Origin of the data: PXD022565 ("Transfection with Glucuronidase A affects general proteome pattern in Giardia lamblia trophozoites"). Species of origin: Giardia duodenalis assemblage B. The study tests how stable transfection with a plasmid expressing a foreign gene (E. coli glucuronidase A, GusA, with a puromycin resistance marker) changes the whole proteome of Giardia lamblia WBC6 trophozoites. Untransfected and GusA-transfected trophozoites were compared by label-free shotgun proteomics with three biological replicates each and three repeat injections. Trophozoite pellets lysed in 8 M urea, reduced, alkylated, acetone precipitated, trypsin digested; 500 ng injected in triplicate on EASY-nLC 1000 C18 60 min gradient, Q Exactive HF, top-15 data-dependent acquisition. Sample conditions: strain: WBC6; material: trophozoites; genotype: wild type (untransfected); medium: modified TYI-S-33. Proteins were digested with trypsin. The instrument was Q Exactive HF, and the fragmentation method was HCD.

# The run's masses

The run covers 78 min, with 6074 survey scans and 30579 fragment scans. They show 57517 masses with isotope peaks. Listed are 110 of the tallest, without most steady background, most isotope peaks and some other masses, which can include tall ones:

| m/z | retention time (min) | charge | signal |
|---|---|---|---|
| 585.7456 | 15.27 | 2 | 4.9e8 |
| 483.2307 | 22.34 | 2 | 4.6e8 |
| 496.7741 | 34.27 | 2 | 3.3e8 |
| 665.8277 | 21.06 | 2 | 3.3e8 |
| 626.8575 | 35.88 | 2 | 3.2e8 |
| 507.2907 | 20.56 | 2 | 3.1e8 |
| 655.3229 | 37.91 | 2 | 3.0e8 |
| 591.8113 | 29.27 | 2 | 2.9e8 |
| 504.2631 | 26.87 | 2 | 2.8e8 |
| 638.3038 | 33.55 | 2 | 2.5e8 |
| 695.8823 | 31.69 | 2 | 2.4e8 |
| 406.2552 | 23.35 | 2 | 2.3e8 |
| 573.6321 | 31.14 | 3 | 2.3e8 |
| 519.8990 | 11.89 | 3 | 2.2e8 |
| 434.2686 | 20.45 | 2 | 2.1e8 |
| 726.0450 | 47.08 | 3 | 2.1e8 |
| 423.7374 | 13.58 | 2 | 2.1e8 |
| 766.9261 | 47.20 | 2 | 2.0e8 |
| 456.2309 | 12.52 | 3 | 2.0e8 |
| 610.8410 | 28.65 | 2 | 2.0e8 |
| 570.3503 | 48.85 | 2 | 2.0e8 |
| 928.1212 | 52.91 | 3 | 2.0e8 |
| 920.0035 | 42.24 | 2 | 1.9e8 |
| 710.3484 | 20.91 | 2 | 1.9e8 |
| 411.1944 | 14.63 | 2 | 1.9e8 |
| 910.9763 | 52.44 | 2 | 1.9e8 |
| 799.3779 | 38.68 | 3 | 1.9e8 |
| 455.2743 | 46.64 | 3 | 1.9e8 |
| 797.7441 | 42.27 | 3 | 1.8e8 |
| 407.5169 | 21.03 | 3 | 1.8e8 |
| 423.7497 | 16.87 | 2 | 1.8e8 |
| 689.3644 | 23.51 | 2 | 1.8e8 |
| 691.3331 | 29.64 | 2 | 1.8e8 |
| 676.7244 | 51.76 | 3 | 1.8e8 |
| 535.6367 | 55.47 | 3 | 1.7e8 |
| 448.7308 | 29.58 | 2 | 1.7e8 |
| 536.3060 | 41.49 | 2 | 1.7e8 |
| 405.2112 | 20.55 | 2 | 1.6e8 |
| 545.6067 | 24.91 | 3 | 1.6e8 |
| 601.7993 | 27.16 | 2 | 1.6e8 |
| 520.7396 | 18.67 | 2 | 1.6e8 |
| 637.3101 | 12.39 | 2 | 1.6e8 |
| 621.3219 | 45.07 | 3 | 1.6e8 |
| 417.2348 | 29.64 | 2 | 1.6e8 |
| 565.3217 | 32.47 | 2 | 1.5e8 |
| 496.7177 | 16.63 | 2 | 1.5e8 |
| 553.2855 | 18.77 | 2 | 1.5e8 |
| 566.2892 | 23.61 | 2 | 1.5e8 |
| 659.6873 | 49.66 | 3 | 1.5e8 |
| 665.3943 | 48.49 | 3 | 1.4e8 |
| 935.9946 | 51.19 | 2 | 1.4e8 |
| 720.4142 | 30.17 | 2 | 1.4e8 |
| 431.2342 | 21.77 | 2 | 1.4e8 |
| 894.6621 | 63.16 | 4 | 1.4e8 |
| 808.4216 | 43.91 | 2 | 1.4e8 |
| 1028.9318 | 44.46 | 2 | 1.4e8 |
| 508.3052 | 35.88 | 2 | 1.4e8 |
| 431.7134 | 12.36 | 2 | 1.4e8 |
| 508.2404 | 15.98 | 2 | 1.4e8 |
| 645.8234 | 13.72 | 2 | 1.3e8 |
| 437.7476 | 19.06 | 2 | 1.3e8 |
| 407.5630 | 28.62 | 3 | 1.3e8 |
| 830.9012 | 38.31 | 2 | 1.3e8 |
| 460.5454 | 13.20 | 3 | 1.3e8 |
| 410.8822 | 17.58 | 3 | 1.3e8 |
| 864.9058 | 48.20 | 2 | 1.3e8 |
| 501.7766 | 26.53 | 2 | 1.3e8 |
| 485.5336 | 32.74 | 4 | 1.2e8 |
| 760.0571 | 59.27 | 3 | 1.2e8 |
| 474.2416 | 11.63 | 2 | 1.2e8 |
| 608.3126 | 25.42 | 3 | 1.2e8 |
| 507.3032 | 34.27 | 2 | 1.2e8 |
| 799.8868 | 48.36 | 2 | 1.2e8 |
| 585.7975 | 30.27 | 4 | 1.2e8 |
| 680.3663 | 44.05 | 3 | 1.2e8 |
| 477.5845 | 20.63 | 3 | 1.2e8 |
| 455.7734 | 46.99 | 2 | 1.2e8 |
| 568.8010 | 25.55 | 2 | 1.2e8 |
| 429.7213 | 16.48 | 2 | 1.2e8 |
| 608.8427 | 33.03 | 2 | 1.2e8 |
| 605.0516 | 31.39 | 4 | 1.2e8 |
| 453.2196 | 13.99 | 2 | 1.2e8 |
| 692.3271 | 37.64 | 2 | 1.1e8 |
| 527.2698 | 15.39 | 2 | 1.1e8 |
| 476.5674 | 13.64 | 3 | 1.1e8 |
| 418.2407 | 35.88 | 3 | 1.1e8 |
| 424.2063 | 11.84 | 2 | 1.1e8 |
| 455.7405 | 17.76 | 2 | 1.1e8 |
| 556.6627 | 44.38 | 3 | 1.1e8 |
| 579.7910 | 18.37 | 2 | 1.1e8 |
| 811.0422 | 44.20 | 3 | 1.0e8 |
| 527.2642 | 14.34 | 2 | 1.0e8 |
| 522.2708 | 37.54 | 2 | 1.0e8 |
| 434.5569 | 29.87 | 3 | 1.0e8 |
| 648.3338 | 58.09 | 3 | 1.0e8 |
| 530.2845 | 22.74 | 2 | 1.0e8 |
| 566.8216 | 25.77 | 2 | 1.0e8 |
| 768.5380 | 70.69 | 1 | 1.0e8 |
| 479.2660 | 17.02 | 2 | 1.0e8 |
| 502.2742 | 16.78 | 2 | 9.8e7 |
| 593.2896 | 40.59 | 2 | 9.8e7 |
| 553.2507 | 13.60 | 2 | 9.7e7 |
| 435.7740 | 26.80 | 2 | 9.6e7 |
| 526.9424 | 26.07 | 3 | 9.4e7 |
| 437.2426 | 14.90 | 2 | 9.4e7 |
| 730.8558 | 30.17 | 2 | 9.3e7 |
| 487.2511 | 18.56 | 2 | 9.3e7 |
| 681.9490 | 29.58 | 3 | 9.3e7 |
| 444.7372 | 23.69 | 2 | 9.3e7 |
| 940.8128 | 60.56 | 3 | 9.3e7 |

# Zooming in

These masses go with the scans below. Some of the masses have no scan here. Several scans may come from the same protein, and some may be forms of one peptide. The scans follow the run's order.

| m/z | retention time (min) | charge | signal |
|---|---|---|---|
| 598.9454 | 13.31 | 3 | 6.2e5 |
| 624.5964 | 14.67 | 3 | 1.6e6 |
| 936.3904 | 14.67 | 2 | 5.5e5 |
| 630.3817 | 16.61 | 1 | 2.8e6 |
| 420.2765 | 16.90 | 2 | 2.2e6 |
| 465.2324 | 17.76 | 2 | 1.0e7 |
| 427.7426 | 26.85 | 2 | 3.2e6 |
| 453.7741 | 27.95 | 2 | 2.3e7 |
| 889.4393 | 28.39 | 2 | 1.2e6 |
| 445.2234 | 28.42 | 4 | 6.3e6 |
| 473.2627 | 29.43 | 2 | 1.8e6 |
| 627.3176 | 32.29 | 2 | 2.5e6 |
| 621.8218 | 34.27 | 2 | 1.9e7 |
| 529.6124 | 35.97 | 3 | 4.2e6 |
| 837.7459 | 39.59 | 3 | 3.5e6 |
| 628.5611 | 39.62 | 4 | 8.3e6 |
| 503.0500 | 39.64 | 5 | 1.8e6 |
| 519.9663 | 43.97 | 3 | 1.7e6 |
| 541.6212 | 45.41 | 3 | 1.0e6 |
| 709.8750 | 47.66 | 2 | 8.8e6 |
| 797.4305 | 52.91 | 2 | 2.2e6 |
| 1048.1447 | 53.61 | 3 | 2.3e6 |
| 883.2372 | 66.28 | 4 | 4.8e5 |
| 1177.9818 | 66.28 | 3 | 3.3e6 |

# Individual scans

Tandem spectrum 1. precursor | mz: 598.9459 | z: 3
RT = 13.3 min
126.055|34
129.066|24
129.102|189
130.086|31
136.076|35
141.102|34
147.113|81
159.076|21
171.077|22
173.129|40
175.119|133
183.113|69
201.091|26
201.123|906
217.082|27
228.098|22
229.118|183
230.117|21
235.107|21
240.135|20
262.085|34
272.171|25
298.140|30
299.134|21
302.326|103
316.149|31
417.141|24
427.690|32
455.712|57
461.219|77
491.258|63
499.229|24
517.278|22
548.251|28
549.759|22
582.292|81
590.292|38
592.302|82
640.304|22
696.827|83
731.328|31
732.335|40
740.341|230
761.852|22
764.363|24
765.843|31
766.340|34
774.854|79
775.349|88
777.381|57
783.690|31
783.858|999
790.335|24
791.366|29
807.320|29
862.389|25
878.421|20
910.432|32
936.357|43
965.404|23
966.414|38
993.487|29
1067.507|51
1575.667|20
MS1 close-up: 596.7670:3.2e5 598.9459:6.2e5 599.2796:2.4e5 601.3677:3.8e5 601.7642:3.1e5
Peaks accounted for: 175.12 y(1) +R, 491.26 y(4) +TNT, 592.30 y(5) +T, 777.38 y(7) +GQ, 582.29 y(10)++ +RTE, 696.83 y(12)++ +ND, 740.34 y(13)++ +S, 783.86 y(14)++ +S, 229.12 b(2) +DL, 316.15 b(3) +S, 731.33 y(13)-H2O++, 774.85 y(14)-H2O++, 775.35 y(14)-NH3++, 298.14 b(3)-H2O, 201.12 a(2)
ID: DLSSNDRTEGQTTNTR
Confidence: 99%

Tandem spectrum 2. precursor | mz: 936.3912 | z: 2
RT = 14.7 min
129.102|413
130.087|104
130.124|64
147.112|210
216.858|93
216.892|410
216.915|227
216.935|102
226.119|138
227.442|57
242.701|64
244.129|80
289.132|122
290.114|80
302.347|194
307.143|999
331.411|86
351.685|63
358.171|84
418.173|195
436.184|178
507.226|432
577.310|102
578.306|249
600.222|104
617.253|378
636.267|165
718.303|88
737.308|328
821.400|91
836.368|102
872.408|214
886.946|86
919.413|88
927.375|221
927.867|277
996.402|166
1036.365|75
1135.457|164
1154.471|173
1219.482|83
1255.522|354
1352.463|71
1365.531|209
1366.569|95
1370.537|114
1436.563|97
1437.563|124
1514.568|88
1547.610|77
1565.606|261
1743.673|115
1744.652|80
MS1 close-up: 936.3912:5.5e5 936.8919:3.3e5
Peaks accounted for: 147.11 y(1) +K, 307.14 y(2) +C(+57.02), 436.18 y(3) +E, 507.23 y(4) +A, 636.27 y(5) +E, 737.31 y(6) +T, 836.37 y(7) +V, 996.40 y(8) +C(+57.02), 1154.47 y(10) +GT, 1255.52 y(11) +T, 1370.54 y(12) +D, 1743.67 y(16), 244.13 b(2) +KD, 358.17 b(3) +N, 617.25 b(6) +GSD, 718.30 b(7) +T, 1135.46 b(11), 129.10 y(1)-H2O, 130.09 y(1)-NH3, 289.13 y(2)-H2O, 290.11 y(2)-NH3, 418.17 y(3)-H2O, 226.12 b(2)-H2O, 600.22 b(6)-NH3, 1219.48 b(12)-NH3, 1547.61 b(15)-H2O, 927.38 precursor-H2O++, 927.87 precursor-NH3++
ID: KDNGSDTGTC(+57.02)VTEAEC(+57.02)K
Confidence: 99%

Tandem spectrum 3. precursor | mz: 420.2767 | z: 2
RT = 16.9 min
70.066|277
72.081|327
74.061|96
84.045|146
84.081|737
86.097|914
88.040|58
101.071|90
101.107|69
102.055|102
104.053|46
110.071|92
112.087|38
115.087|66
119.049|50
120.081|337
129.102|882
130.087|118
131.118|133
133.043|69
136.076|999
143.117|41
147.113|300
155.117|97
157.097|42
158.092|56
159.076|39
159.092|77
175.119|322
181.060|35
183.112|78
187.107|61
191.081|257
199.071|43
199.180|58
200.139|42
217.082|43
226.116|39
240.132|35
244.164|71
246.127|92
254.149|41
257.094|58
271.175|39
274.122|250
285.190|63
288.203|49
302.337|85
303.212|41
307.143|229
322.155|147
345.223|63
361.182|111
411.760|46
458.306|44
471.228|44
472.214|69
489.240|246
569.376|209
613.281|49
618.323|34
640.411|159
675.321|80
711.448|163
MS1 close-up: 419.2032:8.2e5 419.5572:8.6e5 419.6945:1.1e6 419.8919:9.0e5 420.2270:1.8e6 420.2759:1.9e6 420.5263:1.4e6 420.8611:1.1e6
Peaks accounted for: 175.12 y(1) +R, 288.20 y(2) +I, 569.38 y(5) +PIA, 285.19 y(5)++, 640.41 y(6) +A, 711.45 y(7) +A, 200.14 b(2) +KA, 271.18 b(3) +A, 158.09 y(1)-NH3, 183.11 b(2)-NH3, 254.15 b(3)-NH3, 101.11 a(1), 411.76 precursor-NH3++, 240.13 internal-AAP, 70.07 P immonium, 84.08 K-NH3 immonium, 86.10 L/I immonium, 112.09 R-NH3 immonium
ID: KAAPIAIR
Confidence: 99%

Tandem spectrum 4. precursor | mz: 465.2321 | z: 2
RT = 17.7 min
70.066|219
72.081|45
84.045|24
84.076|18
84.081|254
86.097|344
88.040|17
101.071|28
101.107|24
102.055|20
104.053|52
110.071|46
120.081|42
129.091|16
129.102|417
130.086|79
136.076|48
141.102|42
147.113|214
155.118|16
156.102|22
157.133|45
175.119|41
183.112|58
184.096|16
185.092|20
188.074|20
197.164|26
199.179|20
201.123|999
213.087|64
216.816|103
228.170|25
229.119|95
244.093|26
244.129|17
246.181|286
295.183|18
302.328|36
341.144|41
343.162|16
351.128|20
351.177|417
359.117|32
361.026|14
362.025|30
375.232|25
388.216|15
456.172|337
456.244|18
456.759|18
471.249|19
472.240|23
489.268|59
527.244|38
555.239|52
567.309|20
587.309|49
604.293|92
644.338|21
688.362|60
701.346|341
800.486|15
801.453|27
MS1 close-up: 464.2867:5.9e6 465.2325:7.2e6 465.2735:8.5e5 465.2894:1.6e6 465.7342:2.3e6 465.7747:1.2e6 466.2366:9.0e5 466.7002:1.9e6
Peaks accounted for: 147.11 y(1) +K, 246.18 y(2) +V, 489.27 y(4) +QD, 604.29 y(5) +D, 701.35 y(6) +P, 351.18 y(6)++, 229.12 b(2) +DL, 129.10 y(1)-H2O, 130.09 y(1)-NH3, 228.17 y(2)-H2O, 472.24 y(4)-NH3, 88.04 a(1), 201.12 a(2), 185.09 internal-PD-CO, 213.09 internal-PD, 244.09 internal-DQ, 341.14 internal-PDQ, 343.16 internal-QDV, 359.12 internal-DQD, 456.17 internal-PDQD, 555.24 internal-PDQDV, 70.07 P immonium, 72.08 V immonium, 84.05 Q-NH3 immonium, 84.08 K-NH3 immonium, 86.10 L/I immonium, 101.07 Q immonium, 101.11 K immonium
ID: DLPDQDVK
Confidence: 99%

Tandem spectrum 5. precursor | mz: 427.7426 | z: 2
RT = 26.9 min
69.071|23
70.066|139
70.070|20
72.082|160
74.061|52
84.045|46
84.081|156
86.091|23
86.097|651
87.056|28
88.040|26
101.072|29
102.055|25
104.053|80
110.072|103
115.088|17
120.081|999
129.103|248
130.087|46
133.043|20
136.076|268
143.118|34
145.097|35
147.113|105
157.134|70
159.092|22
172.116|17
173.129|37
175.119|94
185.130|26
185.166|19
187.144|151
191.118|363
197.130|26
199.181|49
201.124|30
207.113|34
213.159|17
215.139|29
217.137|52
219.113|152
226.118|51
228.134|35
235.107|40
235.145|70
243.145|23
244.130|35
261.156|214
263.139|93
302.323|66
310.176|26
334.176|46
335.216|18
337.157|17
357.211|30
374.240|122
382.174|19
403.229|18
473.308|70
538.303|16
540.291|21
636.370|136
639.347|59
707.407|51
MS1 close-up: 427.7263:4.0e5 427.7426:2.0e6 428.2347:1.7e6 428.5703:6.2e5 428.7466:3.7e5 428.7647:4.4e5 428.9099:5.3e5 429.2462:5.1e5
Peaks accounted for: 147.11 y(1) +K, 261.16 y(2) +N, 374.24 y(3) +I, 473.31 y(4) +V, 636.37 y(5) +Y, 707.41 y(6) +A, 219.11 b(2) +FA, 382.17 b(3) +Y, 129.10 y(1)-H2O, 130.09 y(1)-NH3, 243.15 y(2)-H2O, 244.13 y(2)-NH3, 357.21 y(3)-NH3, 310.18 y(5)-NH3++, 191.12 a(2), 185.17 internal-VI-CO, 207.11 internal-AY-CO, 213.16 internal-VI, 228.13 internal-IN, 235.11 internal-AY, 235.15 internal-YV-CO, 263.14 internal-YV, 334.18 internal-AYV, 72.08 V immonium, 84.08 K-NH3 immonium, 86.10 L/I immonium, 87.06 N immonium, 120.08 F immonium, 136.08 Y immonium
ID: FAYVINK
Confidence: 99%

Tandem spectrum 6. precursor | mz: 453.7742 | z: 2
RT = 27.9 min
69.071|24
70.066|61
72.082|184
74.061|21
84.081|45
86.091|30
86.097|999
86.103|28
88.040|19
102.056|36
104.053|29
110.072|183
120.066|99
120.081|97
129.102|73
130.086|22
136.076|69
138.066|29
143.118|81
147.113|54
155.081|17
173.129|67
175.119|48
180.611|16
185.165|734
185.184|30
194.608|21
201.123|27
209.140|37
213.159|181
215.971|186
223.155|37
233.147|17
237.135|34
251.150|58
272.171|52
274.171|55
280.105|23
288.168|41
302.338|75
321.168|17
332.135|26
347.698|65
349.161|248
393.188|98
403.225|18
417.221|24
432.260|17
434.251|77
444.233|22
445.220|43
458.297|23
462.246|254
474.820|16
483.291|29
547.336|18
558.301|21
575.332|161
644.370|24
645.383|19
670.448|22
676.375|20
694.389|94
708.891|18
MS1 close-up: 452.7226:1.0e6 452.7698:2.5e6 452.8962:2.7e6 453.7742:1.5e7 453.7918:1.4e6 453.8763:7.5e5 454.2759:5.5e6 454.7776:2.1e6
Peaks accounted for: none made
ID: no peptide assigned

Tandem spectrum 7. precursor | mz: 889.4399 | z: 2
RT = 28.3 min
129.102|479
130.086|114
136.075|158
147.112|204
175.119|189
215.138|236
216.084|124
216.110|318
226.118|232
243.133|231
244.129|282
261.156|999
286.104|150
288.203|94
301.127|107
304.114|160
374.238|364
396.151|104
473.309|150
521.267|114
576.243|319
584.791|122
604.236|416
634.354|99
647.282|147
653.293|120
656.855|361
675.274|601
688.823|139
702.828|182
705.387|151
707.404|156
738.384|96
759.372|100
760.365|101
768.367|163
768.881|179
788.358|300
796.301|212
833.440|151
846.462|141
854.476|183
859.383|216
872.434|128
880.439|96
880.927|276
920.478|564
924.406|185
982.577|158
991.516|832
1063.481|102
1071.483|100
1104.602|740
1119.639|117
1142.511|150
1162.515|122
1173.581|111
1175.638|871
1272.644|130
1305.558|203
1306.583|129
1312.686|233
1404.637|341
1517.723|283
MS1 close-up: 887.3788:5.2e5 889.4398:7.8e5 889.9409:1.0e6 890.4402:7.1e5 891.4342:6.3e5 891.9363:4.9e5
Compared with scan 5, the neutral mass is about 923.39 Da heavier. The peaks in common include scan 5's y(1), y(2), y(3), y(4) and y(6). Moved by the same mass: scan 5's b(2) to 1142.51 (b(10) here), b(3) to 1305.56 (b(11) here).
Peaks accounted for: 147.11 y(1) +K, 261.16 y(2) +N, 374.24 y(3) +I, 473.31 y(4) +V, 707.40 y(6) +AY, 854.48 y(7) +F, 982.58 y(8) +K, 1119.64 y(9) +H, 768.37 y(13)++, 243.13 b(2) +LE, 796.30 b(7), 924.41 b(8) +K, 1071.48 b(9) +F, 1142.51 b(10) +A, 1305.56 b(11) +Y, 653.29 b(11)++, 1404.64 b(12) +V, 702.83 b(12)++, 1517.72 b(13) +I, 759.37 b(13)++, 129.10 y(1)-H2O, 130.09 y(1)-NH3, 244.13 y(2)-NH3, 215.14 a(2), 880.44 precursor-H2O++, 880.93 precursor-NH3++, 136.08 Y immonium
ID: LEGDDEHKFAYVINK
Confidence: 99%

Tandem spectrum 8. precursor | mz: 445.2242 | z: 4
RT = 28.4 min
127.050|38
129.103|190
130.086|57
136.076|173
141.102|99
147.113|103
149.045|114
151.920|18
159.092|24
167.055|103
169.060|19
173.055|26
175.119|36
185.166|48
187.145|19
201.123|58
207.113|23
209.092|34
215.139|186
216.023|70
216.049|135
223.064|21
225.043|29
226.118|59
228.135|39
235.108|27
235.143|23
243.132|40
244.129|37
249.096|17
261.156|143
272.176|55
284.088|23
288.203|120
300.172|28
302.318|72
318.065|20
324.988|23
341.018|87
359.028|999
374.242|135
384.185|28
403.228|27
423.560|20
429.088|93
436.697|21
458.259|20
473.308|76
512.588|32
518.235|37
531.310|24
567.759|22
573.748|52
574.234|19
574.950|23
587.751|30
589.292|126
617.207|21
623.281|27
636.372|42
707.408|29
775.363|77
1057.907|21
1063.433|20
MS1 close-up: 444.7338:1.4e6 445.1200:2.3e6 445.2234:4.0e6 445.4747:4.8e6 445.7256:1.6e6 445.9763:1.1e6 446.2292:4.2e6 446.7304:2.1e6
Same neutral mass as scan 7, in a different charge state and at about the same time. Shared peaks include that scan's b(2), y(1), y(2), y(3), y(4) and y(6).
Peaks accounted for: 147.11 y(1) +K, 261.16 y(2) +N, 374.24 y(3) +I, 473.31 y(4) +V, 636.37 y(5) +Y, 707.41 y(6) +A, 512.59 y(13)+++, 243.13 b(2) +LE, 129.10 y(1)-H2O, 130.09 y(1)-NH3, 244.13 y(2)-NH3, 215.14 a(2), 136.08 Y immonium
ID: LEGDDEHKFAYVINK
Confidence: 99%

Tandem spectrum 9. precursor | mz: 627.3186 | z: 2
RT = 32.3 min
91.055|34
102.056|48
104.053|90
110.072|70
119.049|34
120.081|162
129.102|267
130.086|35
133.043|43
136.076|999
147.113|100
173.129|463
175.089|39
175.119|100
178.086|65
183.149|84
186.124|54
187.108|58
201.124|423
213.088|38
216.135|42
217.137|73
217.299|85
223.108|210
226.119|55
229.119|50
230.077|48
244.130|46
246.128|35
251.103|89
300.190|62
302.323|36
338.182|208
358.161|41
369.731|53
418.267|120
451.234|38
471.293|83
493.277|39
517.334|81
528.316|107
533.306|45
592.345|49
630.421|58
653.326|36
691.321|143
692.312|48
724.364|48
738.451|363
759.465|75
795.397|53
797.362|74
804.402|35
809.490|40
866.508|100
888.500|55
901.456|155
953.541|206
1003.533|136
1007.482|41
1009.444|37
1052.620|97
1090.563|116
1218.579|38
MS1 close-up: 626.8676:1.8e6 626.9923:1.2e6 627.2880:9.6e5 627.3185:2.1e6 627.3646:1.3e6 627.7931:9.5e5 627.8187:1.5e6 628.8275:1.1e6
Peaks accounted for: 147.11 y(1) +K, 418.27 y(4) +GTL, 517.33 y(5) +V, 630.42 y(6) +I, 759.47 y(7) +E, 888.50 y(8) +E, 1003.53 y(9) +D, 1090.56 y(10) +S, 251.10 b(2) +YS, 129.10 y(1)-H2O, 130.09 y(1)-NH3, 223.11 a(2), 102.06 E immonium, 136.08 Y immonium
ID: YSDEEIVGTLK
Confidence: 99%
Likely co-fragmented peptide: SIVSGAPLGPGAVK [z=2] - 201.12 b(2), 300.19 b(3), 471.29 y(5), 528.32 y(6), 738.45 y(8), 809.49 y(9), 866.51 y(10), 953.54 y(11)

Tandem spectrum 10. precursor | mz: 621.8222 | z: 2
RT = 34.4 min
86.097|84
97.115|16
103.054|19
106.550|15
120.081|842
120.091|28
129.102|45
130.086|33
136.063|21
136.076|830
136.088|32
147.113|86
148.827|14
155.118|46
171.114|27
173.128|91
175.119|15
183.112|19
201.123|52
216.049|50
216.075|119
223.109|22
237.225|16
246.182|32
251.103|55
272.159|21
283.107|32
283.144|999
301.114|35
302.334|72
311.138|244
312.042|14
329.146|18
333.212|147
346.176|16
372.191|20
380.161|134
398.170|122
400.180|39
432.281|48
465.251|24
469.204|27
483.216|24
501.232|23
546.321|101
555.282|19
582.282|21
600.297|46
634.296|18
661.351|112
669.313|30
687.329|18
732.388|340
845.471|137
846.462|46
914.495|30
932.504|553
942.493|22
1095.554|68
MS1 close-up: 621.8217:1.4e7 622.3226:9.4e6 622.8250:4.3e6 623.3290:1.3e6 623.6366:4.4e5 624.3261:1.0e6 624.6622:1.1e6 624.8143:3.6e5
Peaks accounted for: 147.11 y(1) +K, 246.18 y(2) +V, 333.21 y(3) +S, 432.28 y(4) +V, 546.32 y(5) +N, 661.35 y(6) +D, 732.39 y(7) +A, 845.47 y(8) +L, 932.50 y(9) +S, 311.14 b(2) +FY, 398.17 b(3) +S, 129.10 y(1)-H2O, 130.09 y(1)-NH3, 914.50 y(9)-H2O, 380.16 b(3)-H2O, 283.14 a(2), 173.13 internal-SL-CO, 183.11 internal-SL-H2O, 201.12 internal-SL, 223.11 internal-YS-CO, 251.10 internal-YS, 272.16 internal-SLA, 301.11 internal-ADN, 329.15 internal-DNV, 400.18 internal-ADNV, 86.10 L/I immonium, 120.08 F immonium, 136.08 Y immonium
ID: FYSLADNVSVK
Confidence: 99%

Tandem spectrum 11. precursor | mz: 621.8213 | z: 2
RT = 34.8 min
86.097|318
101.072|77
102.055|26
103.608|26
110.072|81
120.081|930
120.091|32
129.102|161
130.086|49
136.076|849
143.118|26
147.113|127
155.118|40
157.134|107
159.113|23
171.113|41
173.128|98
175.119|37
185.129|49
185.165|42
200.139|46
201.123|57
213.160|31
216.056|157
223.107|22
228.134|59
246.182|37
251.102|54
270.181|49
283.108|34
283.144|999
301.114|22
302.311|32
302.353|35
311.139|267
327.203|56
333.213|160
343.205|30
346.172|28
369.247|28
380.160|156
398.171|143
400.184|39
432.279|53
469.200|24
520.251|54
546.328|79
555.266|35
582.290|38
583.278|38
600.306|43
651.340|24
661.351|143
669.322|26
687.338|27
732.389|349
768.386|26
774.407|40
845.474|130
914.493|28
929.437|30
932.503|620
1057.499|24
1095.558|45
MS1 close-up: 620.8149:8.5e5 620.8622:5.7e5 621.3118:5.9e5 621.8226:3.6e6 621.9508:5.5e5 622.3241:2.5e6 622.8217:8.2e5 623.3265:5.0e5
Same precursor as scan 10 and at about the same time. The peaks in common include scan 10's y(2), y(3), y(4), y(5), y(6), y(7), y(8) and y(9).
Peaks accounted for: 147.11 y(1) +K, 246.18 y(2) +V, 333.21 y(3) +S, 432.28 y(4) +V, 546.33 y(5) +N, 661.35 y(6) +D, 732.39 y(7) +A, 845.47 y(8) +L, 932.50 y(9) +S, 1095.56 y(10) +Y, 311.14 b(2) +FY, 398.17 b(3) +S, 582.29 b(5) +LA, 129.10 y(1)-H2O, 130.09 y(1)-NH3, 914.49 y(9)-H2O, 380.16 b(3)-H2O, 283.14 a(2), 157.13 internal-LA-CO, 173.13 internal-SL-CO, 185.13 internal-LA, 201.12 internal-SL, 223.11 internal-YS-CO, 251.10 internal-YS, 301.11 internal-ADN, 400.18 internal-ADNV, 86.10 L/I immonium, 120.08 F immonium, 136.08 Y immonium
ID: FYSLADNVSVK
Confidence: 99%

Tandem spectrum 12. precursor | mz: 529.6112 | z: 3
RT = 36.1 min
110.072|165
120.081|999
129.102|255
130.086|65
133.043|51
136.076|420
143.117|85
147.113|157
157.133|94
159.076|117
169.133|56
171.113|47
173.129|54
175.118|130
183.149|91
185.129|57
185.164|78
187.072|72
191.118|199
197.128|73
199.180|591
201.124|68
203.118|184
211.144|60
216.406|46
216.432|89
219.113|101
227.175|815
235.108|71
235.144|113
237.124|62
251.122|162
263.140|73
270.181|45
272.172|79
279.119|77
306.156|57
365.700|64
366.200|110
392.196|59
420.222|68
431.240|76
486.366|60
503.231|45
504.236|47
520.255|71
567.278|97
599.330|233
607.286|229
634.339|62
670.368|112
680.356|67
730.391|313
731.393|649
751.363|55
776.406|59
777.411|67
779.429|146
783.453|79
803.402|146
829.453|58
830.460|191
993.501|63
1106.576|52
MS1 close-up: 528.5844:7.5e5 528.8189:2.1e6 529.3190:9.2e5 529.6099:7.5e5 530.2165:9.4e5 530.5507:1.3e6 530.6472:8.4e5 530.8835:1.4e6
Against scan 5, this peptide measures about 732.34 Da heavier. The peaks in common include scan 5's b(2) and y(1). Moved by the same mass: that scan's y(2) to 993.50 (y(8) here), y(3) to 1106.58 (y(9) here).
Peaks accounted for: 147.11 y(1) +K, 751.36 y(6), 993.50 y(8) +NK, 1106.58 y(9) +I, 219.11 b(2) +FA, 129.10 y(1)-H2O, 130.09 y(1)-NH3, 191.12 a(2), 120.08 F immonium, 136.08 Y immonium
ID: FAYVINKDVENFK
Confidence: 90%

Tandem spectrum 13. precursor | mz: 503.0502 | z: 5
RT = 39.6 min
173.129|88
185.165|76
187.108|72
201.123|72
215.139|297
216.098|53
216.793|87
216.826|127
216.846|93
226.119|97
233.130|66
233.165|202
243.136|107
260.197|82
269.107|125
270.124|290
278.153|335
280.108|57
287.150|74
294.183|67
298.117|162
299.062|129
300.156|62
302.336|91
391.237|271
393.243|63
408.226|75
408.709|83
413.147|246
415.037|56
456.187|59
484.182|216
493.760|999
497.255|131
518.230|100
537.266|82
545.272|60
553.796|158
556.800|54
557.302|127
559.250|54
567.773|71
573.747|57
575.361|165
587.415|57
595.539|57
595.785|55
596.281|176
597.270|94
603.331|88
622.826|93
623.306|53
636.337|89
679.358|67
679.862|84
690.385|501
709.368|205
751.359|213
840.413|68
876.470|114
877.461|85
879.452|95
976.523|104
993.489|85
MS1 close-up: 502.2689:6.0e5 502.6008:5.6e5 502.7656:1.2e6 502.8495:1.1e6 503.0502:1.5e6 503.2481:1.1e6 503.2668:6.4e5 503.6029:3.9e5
Peaks accounted for: 294.18 y(2) +FK, 408.23 y(3) +N, 537.27 y(4) +E, 636.34 y(5) +V, 751.36 y(6) +D, 879.45 y(7) +K, 993.49 y(8) +N, 497.26 y(8)++, 553.80 y(9)++ +I, 603.33 y(10)++ +V, 243.14 b(2) +LE, 300.16 b(3) +G, 545.27 y(9)-NH3++, 215.14 a(2)
ID: LEGDDEHKFAYVINKDVENFK at M+1
Confidence: 99%

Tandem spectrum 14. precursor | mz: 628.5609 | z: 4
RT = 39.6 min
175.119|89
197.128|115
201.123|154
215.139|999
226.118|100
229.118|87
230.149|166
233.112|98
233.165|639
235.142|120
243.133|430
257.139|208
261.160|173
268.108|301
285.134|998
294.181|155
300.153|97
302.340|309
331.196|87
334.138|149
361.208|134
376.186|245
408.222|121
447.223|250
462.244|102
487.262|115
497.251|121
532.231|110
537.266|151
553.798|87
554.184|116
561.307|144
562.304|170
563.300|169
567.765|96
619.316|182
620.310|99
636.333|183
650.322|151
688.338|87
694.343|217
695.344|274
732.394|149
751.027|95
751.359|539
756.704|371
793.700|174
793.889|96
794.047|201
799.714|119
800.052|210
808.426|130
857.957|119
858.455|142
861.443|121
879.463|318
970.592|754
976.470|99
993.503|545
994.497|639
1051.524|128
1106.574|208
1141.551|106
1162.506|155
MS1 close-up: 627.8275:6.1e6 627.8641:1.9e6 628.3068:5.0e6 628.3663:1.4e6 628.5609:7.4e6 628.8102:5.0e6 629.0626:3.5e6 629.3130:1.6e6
Peaks accounted for: 294.18 y(2) +FK, 408.22 y(3) +N, 537.27 y(4) +E, 636.33 y(5) +V, 751.36 y(6) +D, 376.19 y(6)++, 879.46 y(7) +K, 993.50 y(8) +N, 497.25 y(8)++, 1106.57 y(9) +I, 553.80 y(9)++, 857.96 y(14)++, 756.70 y(19)+++, 799.71 y(20)+++ +E, 243.13 b(2) +LE, 300.15 b(3) +G, 619.32 y(5)-NH3, 861.44 y(7)-H2O, 976.47 y(8)-NH3, 215.14 a(2), 800.05 y(20)+++ iso1, 858.46 y(14)++ iso1
ID: LEGDDEHKFAYVINKDVENFK at M+1
Confidence: 99%

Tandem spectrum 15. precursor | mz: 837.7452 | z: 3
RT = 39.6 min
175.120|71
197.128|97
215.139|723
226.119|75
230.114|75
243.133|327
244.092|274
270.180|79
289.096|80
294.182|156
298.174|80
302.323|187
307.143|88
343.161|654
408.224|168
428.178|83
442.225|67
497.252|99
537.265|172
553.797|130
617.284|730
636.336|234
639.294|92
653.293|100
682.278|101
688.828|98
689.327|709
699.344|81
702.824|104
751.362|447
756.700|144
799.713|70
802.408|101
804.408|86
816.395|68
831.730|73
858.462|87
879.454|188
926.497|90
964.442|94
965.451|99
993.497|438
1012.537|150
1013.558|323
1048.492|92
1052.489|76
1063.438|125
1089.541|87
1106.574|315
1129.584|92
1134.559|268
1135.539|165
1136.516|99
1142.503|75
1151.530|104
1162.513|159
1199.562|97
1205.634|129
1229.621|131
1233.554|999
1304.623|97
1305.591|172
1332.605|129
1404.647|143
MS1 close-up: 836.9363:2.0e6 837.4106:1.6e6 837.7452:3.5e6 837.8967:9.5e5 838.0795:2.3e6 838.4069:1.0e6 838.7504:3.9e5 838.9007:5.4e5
Peaks accounted for: 294.18 y(2) +FK, 408.22 y(3) +N, 537.27 y(4) +E, 636.34 y(5) +V, 751.36 y(6) +D, 879.45 y(7) +K, 993.50 y(8) +N, 497.25 y(8)++, 1106.57 y(9) +I, 553.80 y(9)++, 1205.63 y(10) +V, 926.50 y(15)++, 1134.56 y(19)++, 756.70 y(19)+++, 799.71 y(20)+++ +E, 243.13 b(2) +LE, 1142.50 b(10), 1305.59 b(11) +Y, 653.29 b(11)++, 1404.65 b(12) +V, 702.82 b(12)++, 816.40 b(14)++ +IN, 1089.54 y(9)-NH3, 215.14 a(2), 831.73 precursor-NH3+++, 343.16 internal-VEN
ID: LEGDDEHKFAYVINKDVENFK at M+1
Confidence: 99%

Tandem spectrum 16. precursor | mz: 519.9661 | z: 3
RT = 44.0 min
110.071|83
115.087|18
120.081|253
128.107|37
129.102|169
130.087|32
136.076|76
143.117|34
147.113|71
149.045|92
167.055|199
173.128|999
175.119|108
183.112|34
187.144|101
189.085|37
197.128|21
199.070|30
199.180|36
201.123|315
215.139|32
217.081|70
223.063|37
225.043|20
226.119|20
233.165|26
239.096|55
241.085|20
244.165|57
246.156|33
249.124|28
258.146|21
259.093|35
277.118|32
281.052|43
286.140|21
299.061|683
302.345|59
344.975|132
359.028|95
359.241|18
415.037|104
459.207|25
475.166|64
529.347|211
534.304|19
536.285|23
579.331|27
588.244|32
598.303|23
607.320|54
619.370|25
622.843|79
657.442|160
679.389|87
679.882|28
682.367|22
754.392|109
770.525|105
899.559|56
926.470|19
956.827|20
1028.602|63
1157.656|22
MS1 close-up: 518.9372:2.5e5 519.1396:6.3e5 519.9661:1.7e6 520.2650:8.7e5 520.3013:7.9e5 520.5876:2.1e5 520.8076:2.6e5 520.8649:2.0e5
Peaks accounted for: 175.12 y(1) +R, 246.16 y(2) +A, 359.24 y(3) +I, 529.35 y(5) +GL, 657.44 y(6) +K, 770.53 y(7) +I, 1028.60 y(9) +EE, 1157.66 y(10) +E, 579.33 y(10)++, 622.84 y(11)++ +S, 679.39 y(12)++ +L, 201.12 b(2) +SL, 183.11 b(2)-H2O, 173.13 a(2), 199.07 internal-SE-H2O, 217.08 internal-SE, 241.09 internal-EE-H2O, 259.09 internal-EE, 459.21 internal-LSEE, 475.17 internal-SEEE
ID: SLLSEEEIKGLIAR
Confidence: 99%

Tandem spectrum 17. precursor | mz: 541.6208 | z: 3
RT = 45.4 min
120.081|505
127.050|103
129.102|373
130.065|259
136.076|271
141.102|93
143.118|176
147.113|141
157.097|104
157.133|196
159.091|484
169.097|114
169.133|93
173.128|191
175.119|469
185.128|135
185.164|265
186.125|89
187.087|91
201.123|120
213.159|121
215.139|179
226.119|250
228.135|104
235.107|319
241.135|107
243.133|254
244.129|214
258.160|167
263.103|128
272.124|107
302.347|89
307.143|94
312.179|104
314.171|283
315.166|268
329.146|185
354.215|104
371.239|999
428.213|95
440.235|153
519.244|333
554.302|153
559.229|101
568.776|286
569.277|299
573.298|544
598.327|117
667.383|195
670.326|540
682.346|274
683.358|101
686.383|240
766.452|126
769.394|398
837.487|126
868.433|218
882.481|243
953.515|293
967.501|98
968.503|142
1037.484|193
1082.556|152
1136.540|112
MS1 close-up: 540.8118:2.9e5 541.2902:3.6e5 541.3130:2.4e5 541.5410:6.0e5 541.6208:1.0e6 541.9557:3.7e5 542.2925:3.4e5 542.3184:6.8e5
Peaks accounted for: 175.12 y(1) +R, 440.24 y(4) +HAG, 569.28 y(5) +E, 670.33 y(6) +T, 769.39 y(7) +V, 882.48 y(8) +L, 1082.56 y(10) +EA, 598.33 y(11)++ +I, 272.12 b(3) +GDV, 329.15 b(4) +G, 428.21 b(5) +V, 244.13 a(3), 314.17 internal-IEA
ID: GDVGVIEALVTEHAGR
Confidence: 99%

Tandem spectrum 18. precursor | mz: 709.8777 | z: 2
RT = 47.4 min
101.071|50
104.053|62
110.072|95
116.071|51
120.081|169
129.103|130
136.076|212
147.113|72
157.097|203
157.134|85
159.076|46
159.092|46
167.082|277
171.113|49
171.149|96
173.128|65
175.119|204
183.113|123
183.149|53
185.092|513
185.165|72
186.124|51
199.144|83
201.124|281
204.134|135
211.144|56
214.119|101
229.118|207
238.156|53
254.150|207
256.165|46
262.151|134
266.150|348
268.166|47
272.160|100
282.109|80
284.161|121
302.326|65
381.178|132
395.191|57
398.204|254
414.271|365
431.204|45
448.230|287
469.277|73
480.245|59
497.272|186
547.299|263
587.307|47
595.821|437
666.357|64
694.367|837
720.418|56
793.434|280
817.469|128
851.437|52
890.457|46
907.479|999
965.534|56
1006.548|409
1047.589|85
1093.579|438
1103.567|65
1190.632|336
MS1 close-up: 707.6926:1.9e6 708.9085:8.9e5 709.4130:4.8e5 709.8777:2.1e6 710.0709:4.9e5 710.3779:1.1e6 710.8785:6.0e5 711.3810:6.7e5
Peaks accounted for: 175.12 y(1) +R, 262.15 y(2) +S, 448.23 y(3) +W, 547.30 y(4) +V, 694.37 y(5) +F, 793.43 y(6) +V, 907.48 y(7) +N, 1006.55 y(8) +V, 1093.58 y(9) +S, 1190.63 y(10) +P, 595.82 y(10)++, 229.12 b(2) +LD, 431.20 y(3)-NH3, 890.46 y(7)-NH3, 587.31 y(10)-NH3++, 395.19 b(4)-H2O, 201.12 a(2), 157.10 internal-PS-CO, 167.08 internal-PS-H2O, 185.09 internal-PS, 186.12 internal-VN-CO, 214.12 internal-VN, 266.15 internal-PSV-H2O, 284.16 internal-PSV, 398.20 internal-PSVN, 497.27 internal-PSVNV, 120.08 F immonium, 159.09 W immonium
ID: LDPSVNVFVWSR
Confidence: 99%

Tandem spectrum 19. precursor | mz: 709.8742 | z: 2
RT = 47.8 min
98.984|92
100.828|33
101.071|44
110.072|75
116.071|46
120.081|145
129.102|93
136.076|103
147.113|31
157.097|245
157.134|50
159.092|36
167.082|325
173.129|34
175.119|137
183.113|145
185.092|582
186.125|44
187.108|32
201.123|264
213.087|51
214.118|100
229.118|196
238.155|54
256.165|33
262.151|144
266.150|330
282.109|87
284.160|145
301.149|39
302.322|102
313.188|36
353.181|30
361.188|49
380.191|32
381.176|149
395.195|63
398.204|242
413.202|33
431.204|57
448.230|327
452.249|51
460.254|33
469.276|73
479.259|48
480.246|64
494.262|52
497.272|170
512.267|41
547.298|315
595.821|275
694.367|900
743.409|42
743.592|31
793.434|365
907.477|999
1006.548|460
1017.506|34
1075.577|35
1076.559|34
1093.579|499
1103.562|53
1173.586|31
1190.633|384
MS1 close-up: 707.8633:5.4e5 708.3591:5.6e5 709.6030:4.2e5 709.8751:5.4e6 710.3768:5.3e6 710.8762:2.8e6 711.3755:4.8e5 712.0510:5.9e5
The same precursor as scan 18 and at about the same time. The peaks in common include that scan's y(4), y(5), y(6), y(7), y(8), y(9), y(10) and y(10)++.
Peaks accounted for: 175.12 y(1) +R, 262.15 y(2) +S, 448.23 y(3) +W, 547.30 y(4) +V, 694.37 y(5) +F, 793.43 y(6) +V, 907.48 y(7) +N, 1006.55 y(8) +V, 1093.58 y(9) +S, 1190.63 y(10) +P, 595.82 y(10)++, 229.12 b(2) +LD, 413.20 b(4) +PS, 512.27 b(5) +V, 431.20 y(3)-NH3, 1075.58 y(9)-H2O, 1076.56 y(9)-NH3, 395.20 b(4)-H2O, 494.26 b(5)-H2O, 201.12 a(2), 157.10 internal-PS-CO, 167.08 internal-PS-H2O, 185.09 internal-PS, 186.13 internal-VN-CO, 187.11 internal-SV, 213.09 internal-DP, 214.12 internal-VN, 266.15 internal-PSV-H2O, 284.16 internal-PSV, 301.15 internal-SVN, 313.19 internal-VNV, 361.19 internal-NVF, 398.20 internal-PSVN, 460.25 internal-VNVF, 497.27 internal-PSVNV, 120.08 F immonium, 159.09 W immonium
ID: LDPSVNVFVWSR
Confidence: 99%

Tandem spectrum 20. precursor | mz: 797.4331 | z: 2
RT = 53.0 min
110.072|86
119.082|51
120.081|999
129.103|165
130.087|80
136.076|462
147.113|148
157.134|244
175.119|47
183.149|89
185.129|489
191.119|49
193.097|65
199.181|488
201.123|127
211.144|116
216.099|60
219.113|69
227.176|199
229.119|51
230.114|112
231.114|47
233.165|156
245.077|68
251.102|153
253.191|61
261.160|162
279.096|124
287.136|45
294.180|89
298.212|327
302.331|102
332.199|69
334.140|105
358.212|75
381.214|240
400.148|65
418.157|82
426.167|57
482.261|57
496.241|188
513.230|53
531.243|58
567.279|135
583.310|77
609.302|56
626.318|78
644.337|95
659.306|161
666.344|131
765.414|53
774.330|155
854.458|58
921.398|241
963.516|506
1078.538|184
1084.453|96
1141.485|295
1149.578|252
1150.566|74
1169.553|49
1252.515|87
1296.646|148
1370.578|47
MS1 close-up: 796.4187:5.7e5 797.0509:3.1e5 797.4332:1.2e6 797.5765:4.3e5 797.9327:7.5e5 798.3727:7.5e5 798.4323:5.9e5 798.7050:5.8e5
Peaks accounted for: 147.11 y(1) +K, 381.21 y(3) +FS, 496.24 y(4) +D, 567.28 y(5) +A, 666.34 y(6) +V, 765.41 y(7) +V, 963.52 y(9) +PT, 482.26 y(9)++, 1078.54 y(10) +D, 1149.58 y(11) +A, 1296.65 y(12) +F, 185.13 b(2) +AL, 298.21 b(3) +L, 129.10 y(1)-H2O, 130.09 y(1)-NH3, 157.13 a(2), 191.12 internal-FA-CO, 199.18 internal-LL-CO, 201.12 internal-TV, 219.11 internal-FA, 227.18 internal-LL, 233.17 internal-LF-CO, 261.16 internal-LF, 332.20 internal-LFA, 334.14 internal-FAD, 583.31 internal-PTVVAD, 120.08 F immonium
ID: ALLFADPTVVADFSK
Confidence: 99%

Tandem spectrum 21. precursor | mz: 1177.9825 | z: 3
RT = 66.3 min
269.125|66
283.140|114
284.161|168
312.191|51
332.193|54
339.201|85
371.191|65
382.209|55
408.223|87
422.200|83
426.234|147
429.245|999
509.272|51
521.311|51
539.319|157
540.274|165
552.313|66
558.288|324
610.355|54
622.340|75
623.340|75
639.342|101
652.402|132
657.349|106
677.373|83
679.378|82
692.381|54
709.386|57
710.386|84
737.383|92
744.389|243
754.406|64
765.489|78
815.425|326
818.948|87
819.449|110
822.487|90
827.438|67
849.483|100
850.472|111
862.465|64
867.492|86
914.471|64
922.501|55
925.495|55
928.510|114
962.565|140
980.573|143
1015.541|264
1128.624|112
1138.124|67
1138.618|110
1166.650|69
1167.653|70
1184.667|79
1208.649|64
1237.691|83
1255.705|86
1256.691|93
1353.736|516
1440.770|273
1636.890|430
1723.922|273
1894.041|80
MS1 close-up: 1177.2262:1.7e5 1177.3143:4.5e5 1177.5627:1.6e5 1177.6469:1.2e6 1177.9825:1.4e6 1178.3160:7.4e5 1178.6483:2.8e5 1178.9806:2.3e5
Peaks accounted for: 332.19 y(3) +GQK, 429.25 y(4) +P, 558.29 y(5) +E, 657.35 y(6) +V, 744.39 y(7) +S, 815.43 y(8) +A, 928.51 y(9) +I, 1015.54 y(10) +S, 1128.62 y(11) +L, 1256.69 y(12) +Q, 1353.74 y(13) +P, 677.37 y(13)++, 1440.77 y(14) +S, 818.95 y(16)++ +PV, 1723.92 y(17) +S, 862.47 y(17)++, 1138.12 y(23)++, 426.23 b(5), 754.41 b(8) +TNL, 867.49 b(9) +L, 980.57 b(10) +I, 1184.67 b(12) +GF, 1255.71 b(13) +A, 1894.04 b(20), 540.27 y(5)-H2O, 639.34 y(6)-H2O, 509.27 b(6)-H2O, 737.38 b(8)-NH3, 849.48 b(9)-H2O, 850.47 b(9)-NH3, 962.57 b(10)-H2O, 1166.65 b(12)-H2O, 1237.69 b(13)-H2O, 269.13 internal-PNG, 283.14 internal-APN, 284.16 internal-SPV, 312.19 internal-PLT, 339.20 internal-PQL, 371.19 internal-SPVS, 382.21 internal-PNGL, 539.32 internal-PLTNL, 552.31 internal-PNGLGI, 610.36 internal-PQLSIA, 652.40 internal-PLTNLL, 819.45 y(16)++ iso1, 1138.62 y(23)++ iso1, 1167.65 b(12)-H2O iso1
ID: GSAPLTNLLIGFAPNGLGISPVSPQLSIASVEPGQK at M+2
Confidence: 60%
Other candidates: GSAPLTNLLIGFAPN(+0.98)GLGISPVSPQLSIASVEPGQK at M+1 (40%)

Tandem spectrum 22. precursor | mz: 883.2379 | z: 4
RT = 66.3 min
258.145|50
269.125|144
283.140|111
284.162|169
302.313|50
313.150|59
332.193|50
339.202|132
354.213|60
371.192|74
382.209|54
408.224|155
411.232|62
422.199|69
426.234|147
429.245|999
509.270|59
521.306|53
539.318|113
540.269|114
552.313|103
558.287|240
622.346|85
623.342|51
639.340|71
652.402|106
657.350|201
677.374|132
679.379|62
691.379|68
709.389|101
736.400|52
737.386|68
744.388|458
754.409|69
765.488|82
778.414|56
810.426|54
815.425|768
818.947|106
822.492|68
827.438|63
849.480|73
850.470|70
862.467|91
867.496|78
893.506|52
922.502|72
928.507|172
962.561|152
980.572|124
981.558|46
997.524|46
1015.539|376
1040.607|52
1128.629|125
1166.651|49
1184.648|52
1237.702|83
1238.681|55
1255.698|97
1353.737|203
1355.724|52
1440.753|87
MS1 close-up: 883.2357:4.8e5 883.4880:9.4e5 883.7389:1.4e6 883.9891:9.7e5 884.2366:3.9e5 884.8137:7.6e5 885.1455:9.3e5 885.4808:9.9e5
Peaks accounted for: 332.19 y(3) +GQK, 429.25 y(4) +P, 558.29 y(5) +E, 657.35 y(6) +V, 744.39 y(7) +S, 815.43 y(8) +A, 928.51 y(9) +I, 1015.54 y(10) +S, 1128.63 y(11) +L, 1353.74 y(13) +PQ, 677.37 y(13)++, 1440.75 y(14) +S, 818.95 y(16)++ +PV, 862.47 y(17)++ +S, 313.15 b(4), 426.23 b(5) +L, 754.41 b(8) +TNL, 867.50 b(9) +L, 980.57 b(10) +I, 1255.70 b(13) +GFA, 258.15 y(2)-NH3, 411.23 y(4)-H2O, 540.27 y(5)-H2O, 639.34 y(6)-H2O, 997.52 y(10)-H2O, 810.43 y(16)-NH3++, 509.27 b(6)-H2O, 736.40 b(8)-H2O, 737.39 b(8)-NH3, 849.48 b(9)-H2O, 850.47 b(9)-NH3, 962.56 b(10)-H2O, 1166.65 b(12)-H2O, 1237.70 b(13)-H2O, 1238.68 b(13)-NH3, 269.13 internal-PNG, 283.14 internal-APN, 284.16 internal-SPV, 339.20 internal-PQL, 371.19 internal-SPVS, 382.21 internal-PNGL, 539.32 internal-PLTNL, 552.31 internal-PNGLGI, 652.40 internal-PLTNLL
ID: GSAPLTNLLIGFAPNGLGISPVSPQLSIASVEPGQK
Confidence: 99%

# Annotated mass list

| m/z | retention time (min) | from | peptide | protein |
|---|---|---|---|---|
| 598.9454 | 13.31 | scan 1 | DLSSNDRTEGQTTNTR | - |
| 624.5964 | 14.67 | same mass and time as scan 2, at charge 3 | KDNGSDTGTC(+57.02)VTEAEC(+57.02)K | - |
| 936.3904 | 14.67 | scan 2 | KDNGSDTGTC(+57.02)VTEAEC(+57.02)K | - |
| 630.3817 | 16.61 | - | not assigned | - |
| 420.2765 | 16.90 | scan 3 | KAAPIAIR | LSU ribosomal protein L31E (A0A132NT04) |
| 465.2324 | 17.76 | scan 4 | DLPDQDVK | - |
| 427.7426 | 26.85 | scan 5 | FAYVINK | LSU ribosomal protein L31E (A0A132NT04) |
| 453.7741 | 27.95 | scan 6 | not assigned | - |
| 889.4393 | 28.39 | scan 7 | LEGDDEHKFAYVINK | LSU ribosomal protein L31E (A0A132NT04) |
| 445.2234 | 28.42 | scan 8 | LEGDDEHKFAYVINK | LSU ribosomal protein L31E (A0A132NT04) |
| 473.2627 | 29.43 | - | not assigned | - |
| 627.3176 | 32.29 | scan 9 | YSDEEIVGTLK | - |
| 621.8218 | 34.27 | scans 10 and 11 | FYSLADNVSVK | - |
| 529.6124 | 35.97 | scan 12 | FAYVINKDVENFK | LSU ribosomal protein L31E (A0A132NT04) |
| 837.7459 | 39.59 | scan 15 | LEGDDEHKFAYVINKDVENFK at M+1 | LSU ribosomal protein L31E (A0A132NT04) |
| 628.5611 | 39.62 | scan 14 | LEGDDEHKFAYVINKDVENFK at M+1 | LSU ribosomal protein L31E (A0A132NT04) |
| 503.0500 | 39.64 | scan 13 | LEGDDEHKFAYVINKDVENFK at M+1 | LSU ribosomal protein L31E (A0A132NT04) |
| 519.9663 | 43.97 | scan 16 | SLLSEEEIKGLIAR | - |
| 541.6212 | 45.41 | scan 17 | GDVGVIEALVTEHAGR | - |
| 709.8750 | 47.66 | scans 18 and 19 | LDPSVNVFVWSR | LSU ribosomal protein L31E (A0A132NT04) |
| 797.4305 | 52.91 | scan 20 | ALLFADPTVVADFSK | - |
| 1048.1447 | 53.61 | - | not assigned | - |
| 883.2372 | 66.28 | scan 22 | GSAPLTNLLIGFAPNGLGISPVSPQLSIASVEPGQK | - |
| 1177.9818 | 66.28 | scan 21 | GSAPLTNLLIGFAPNGLGISPVSPQLSIASVEPGQK at M+2 (uncertain) | - |

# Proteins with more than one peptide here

- Scans 3, 5, 7, 8, 12, 13, 14, 15, 18 and 19: 6 peptides of LSU ribosomal protein L31E (QR46_3223, A0A132NT04). These scans cover residues 22-29, 46-57 and 72-92 of its 106 residues.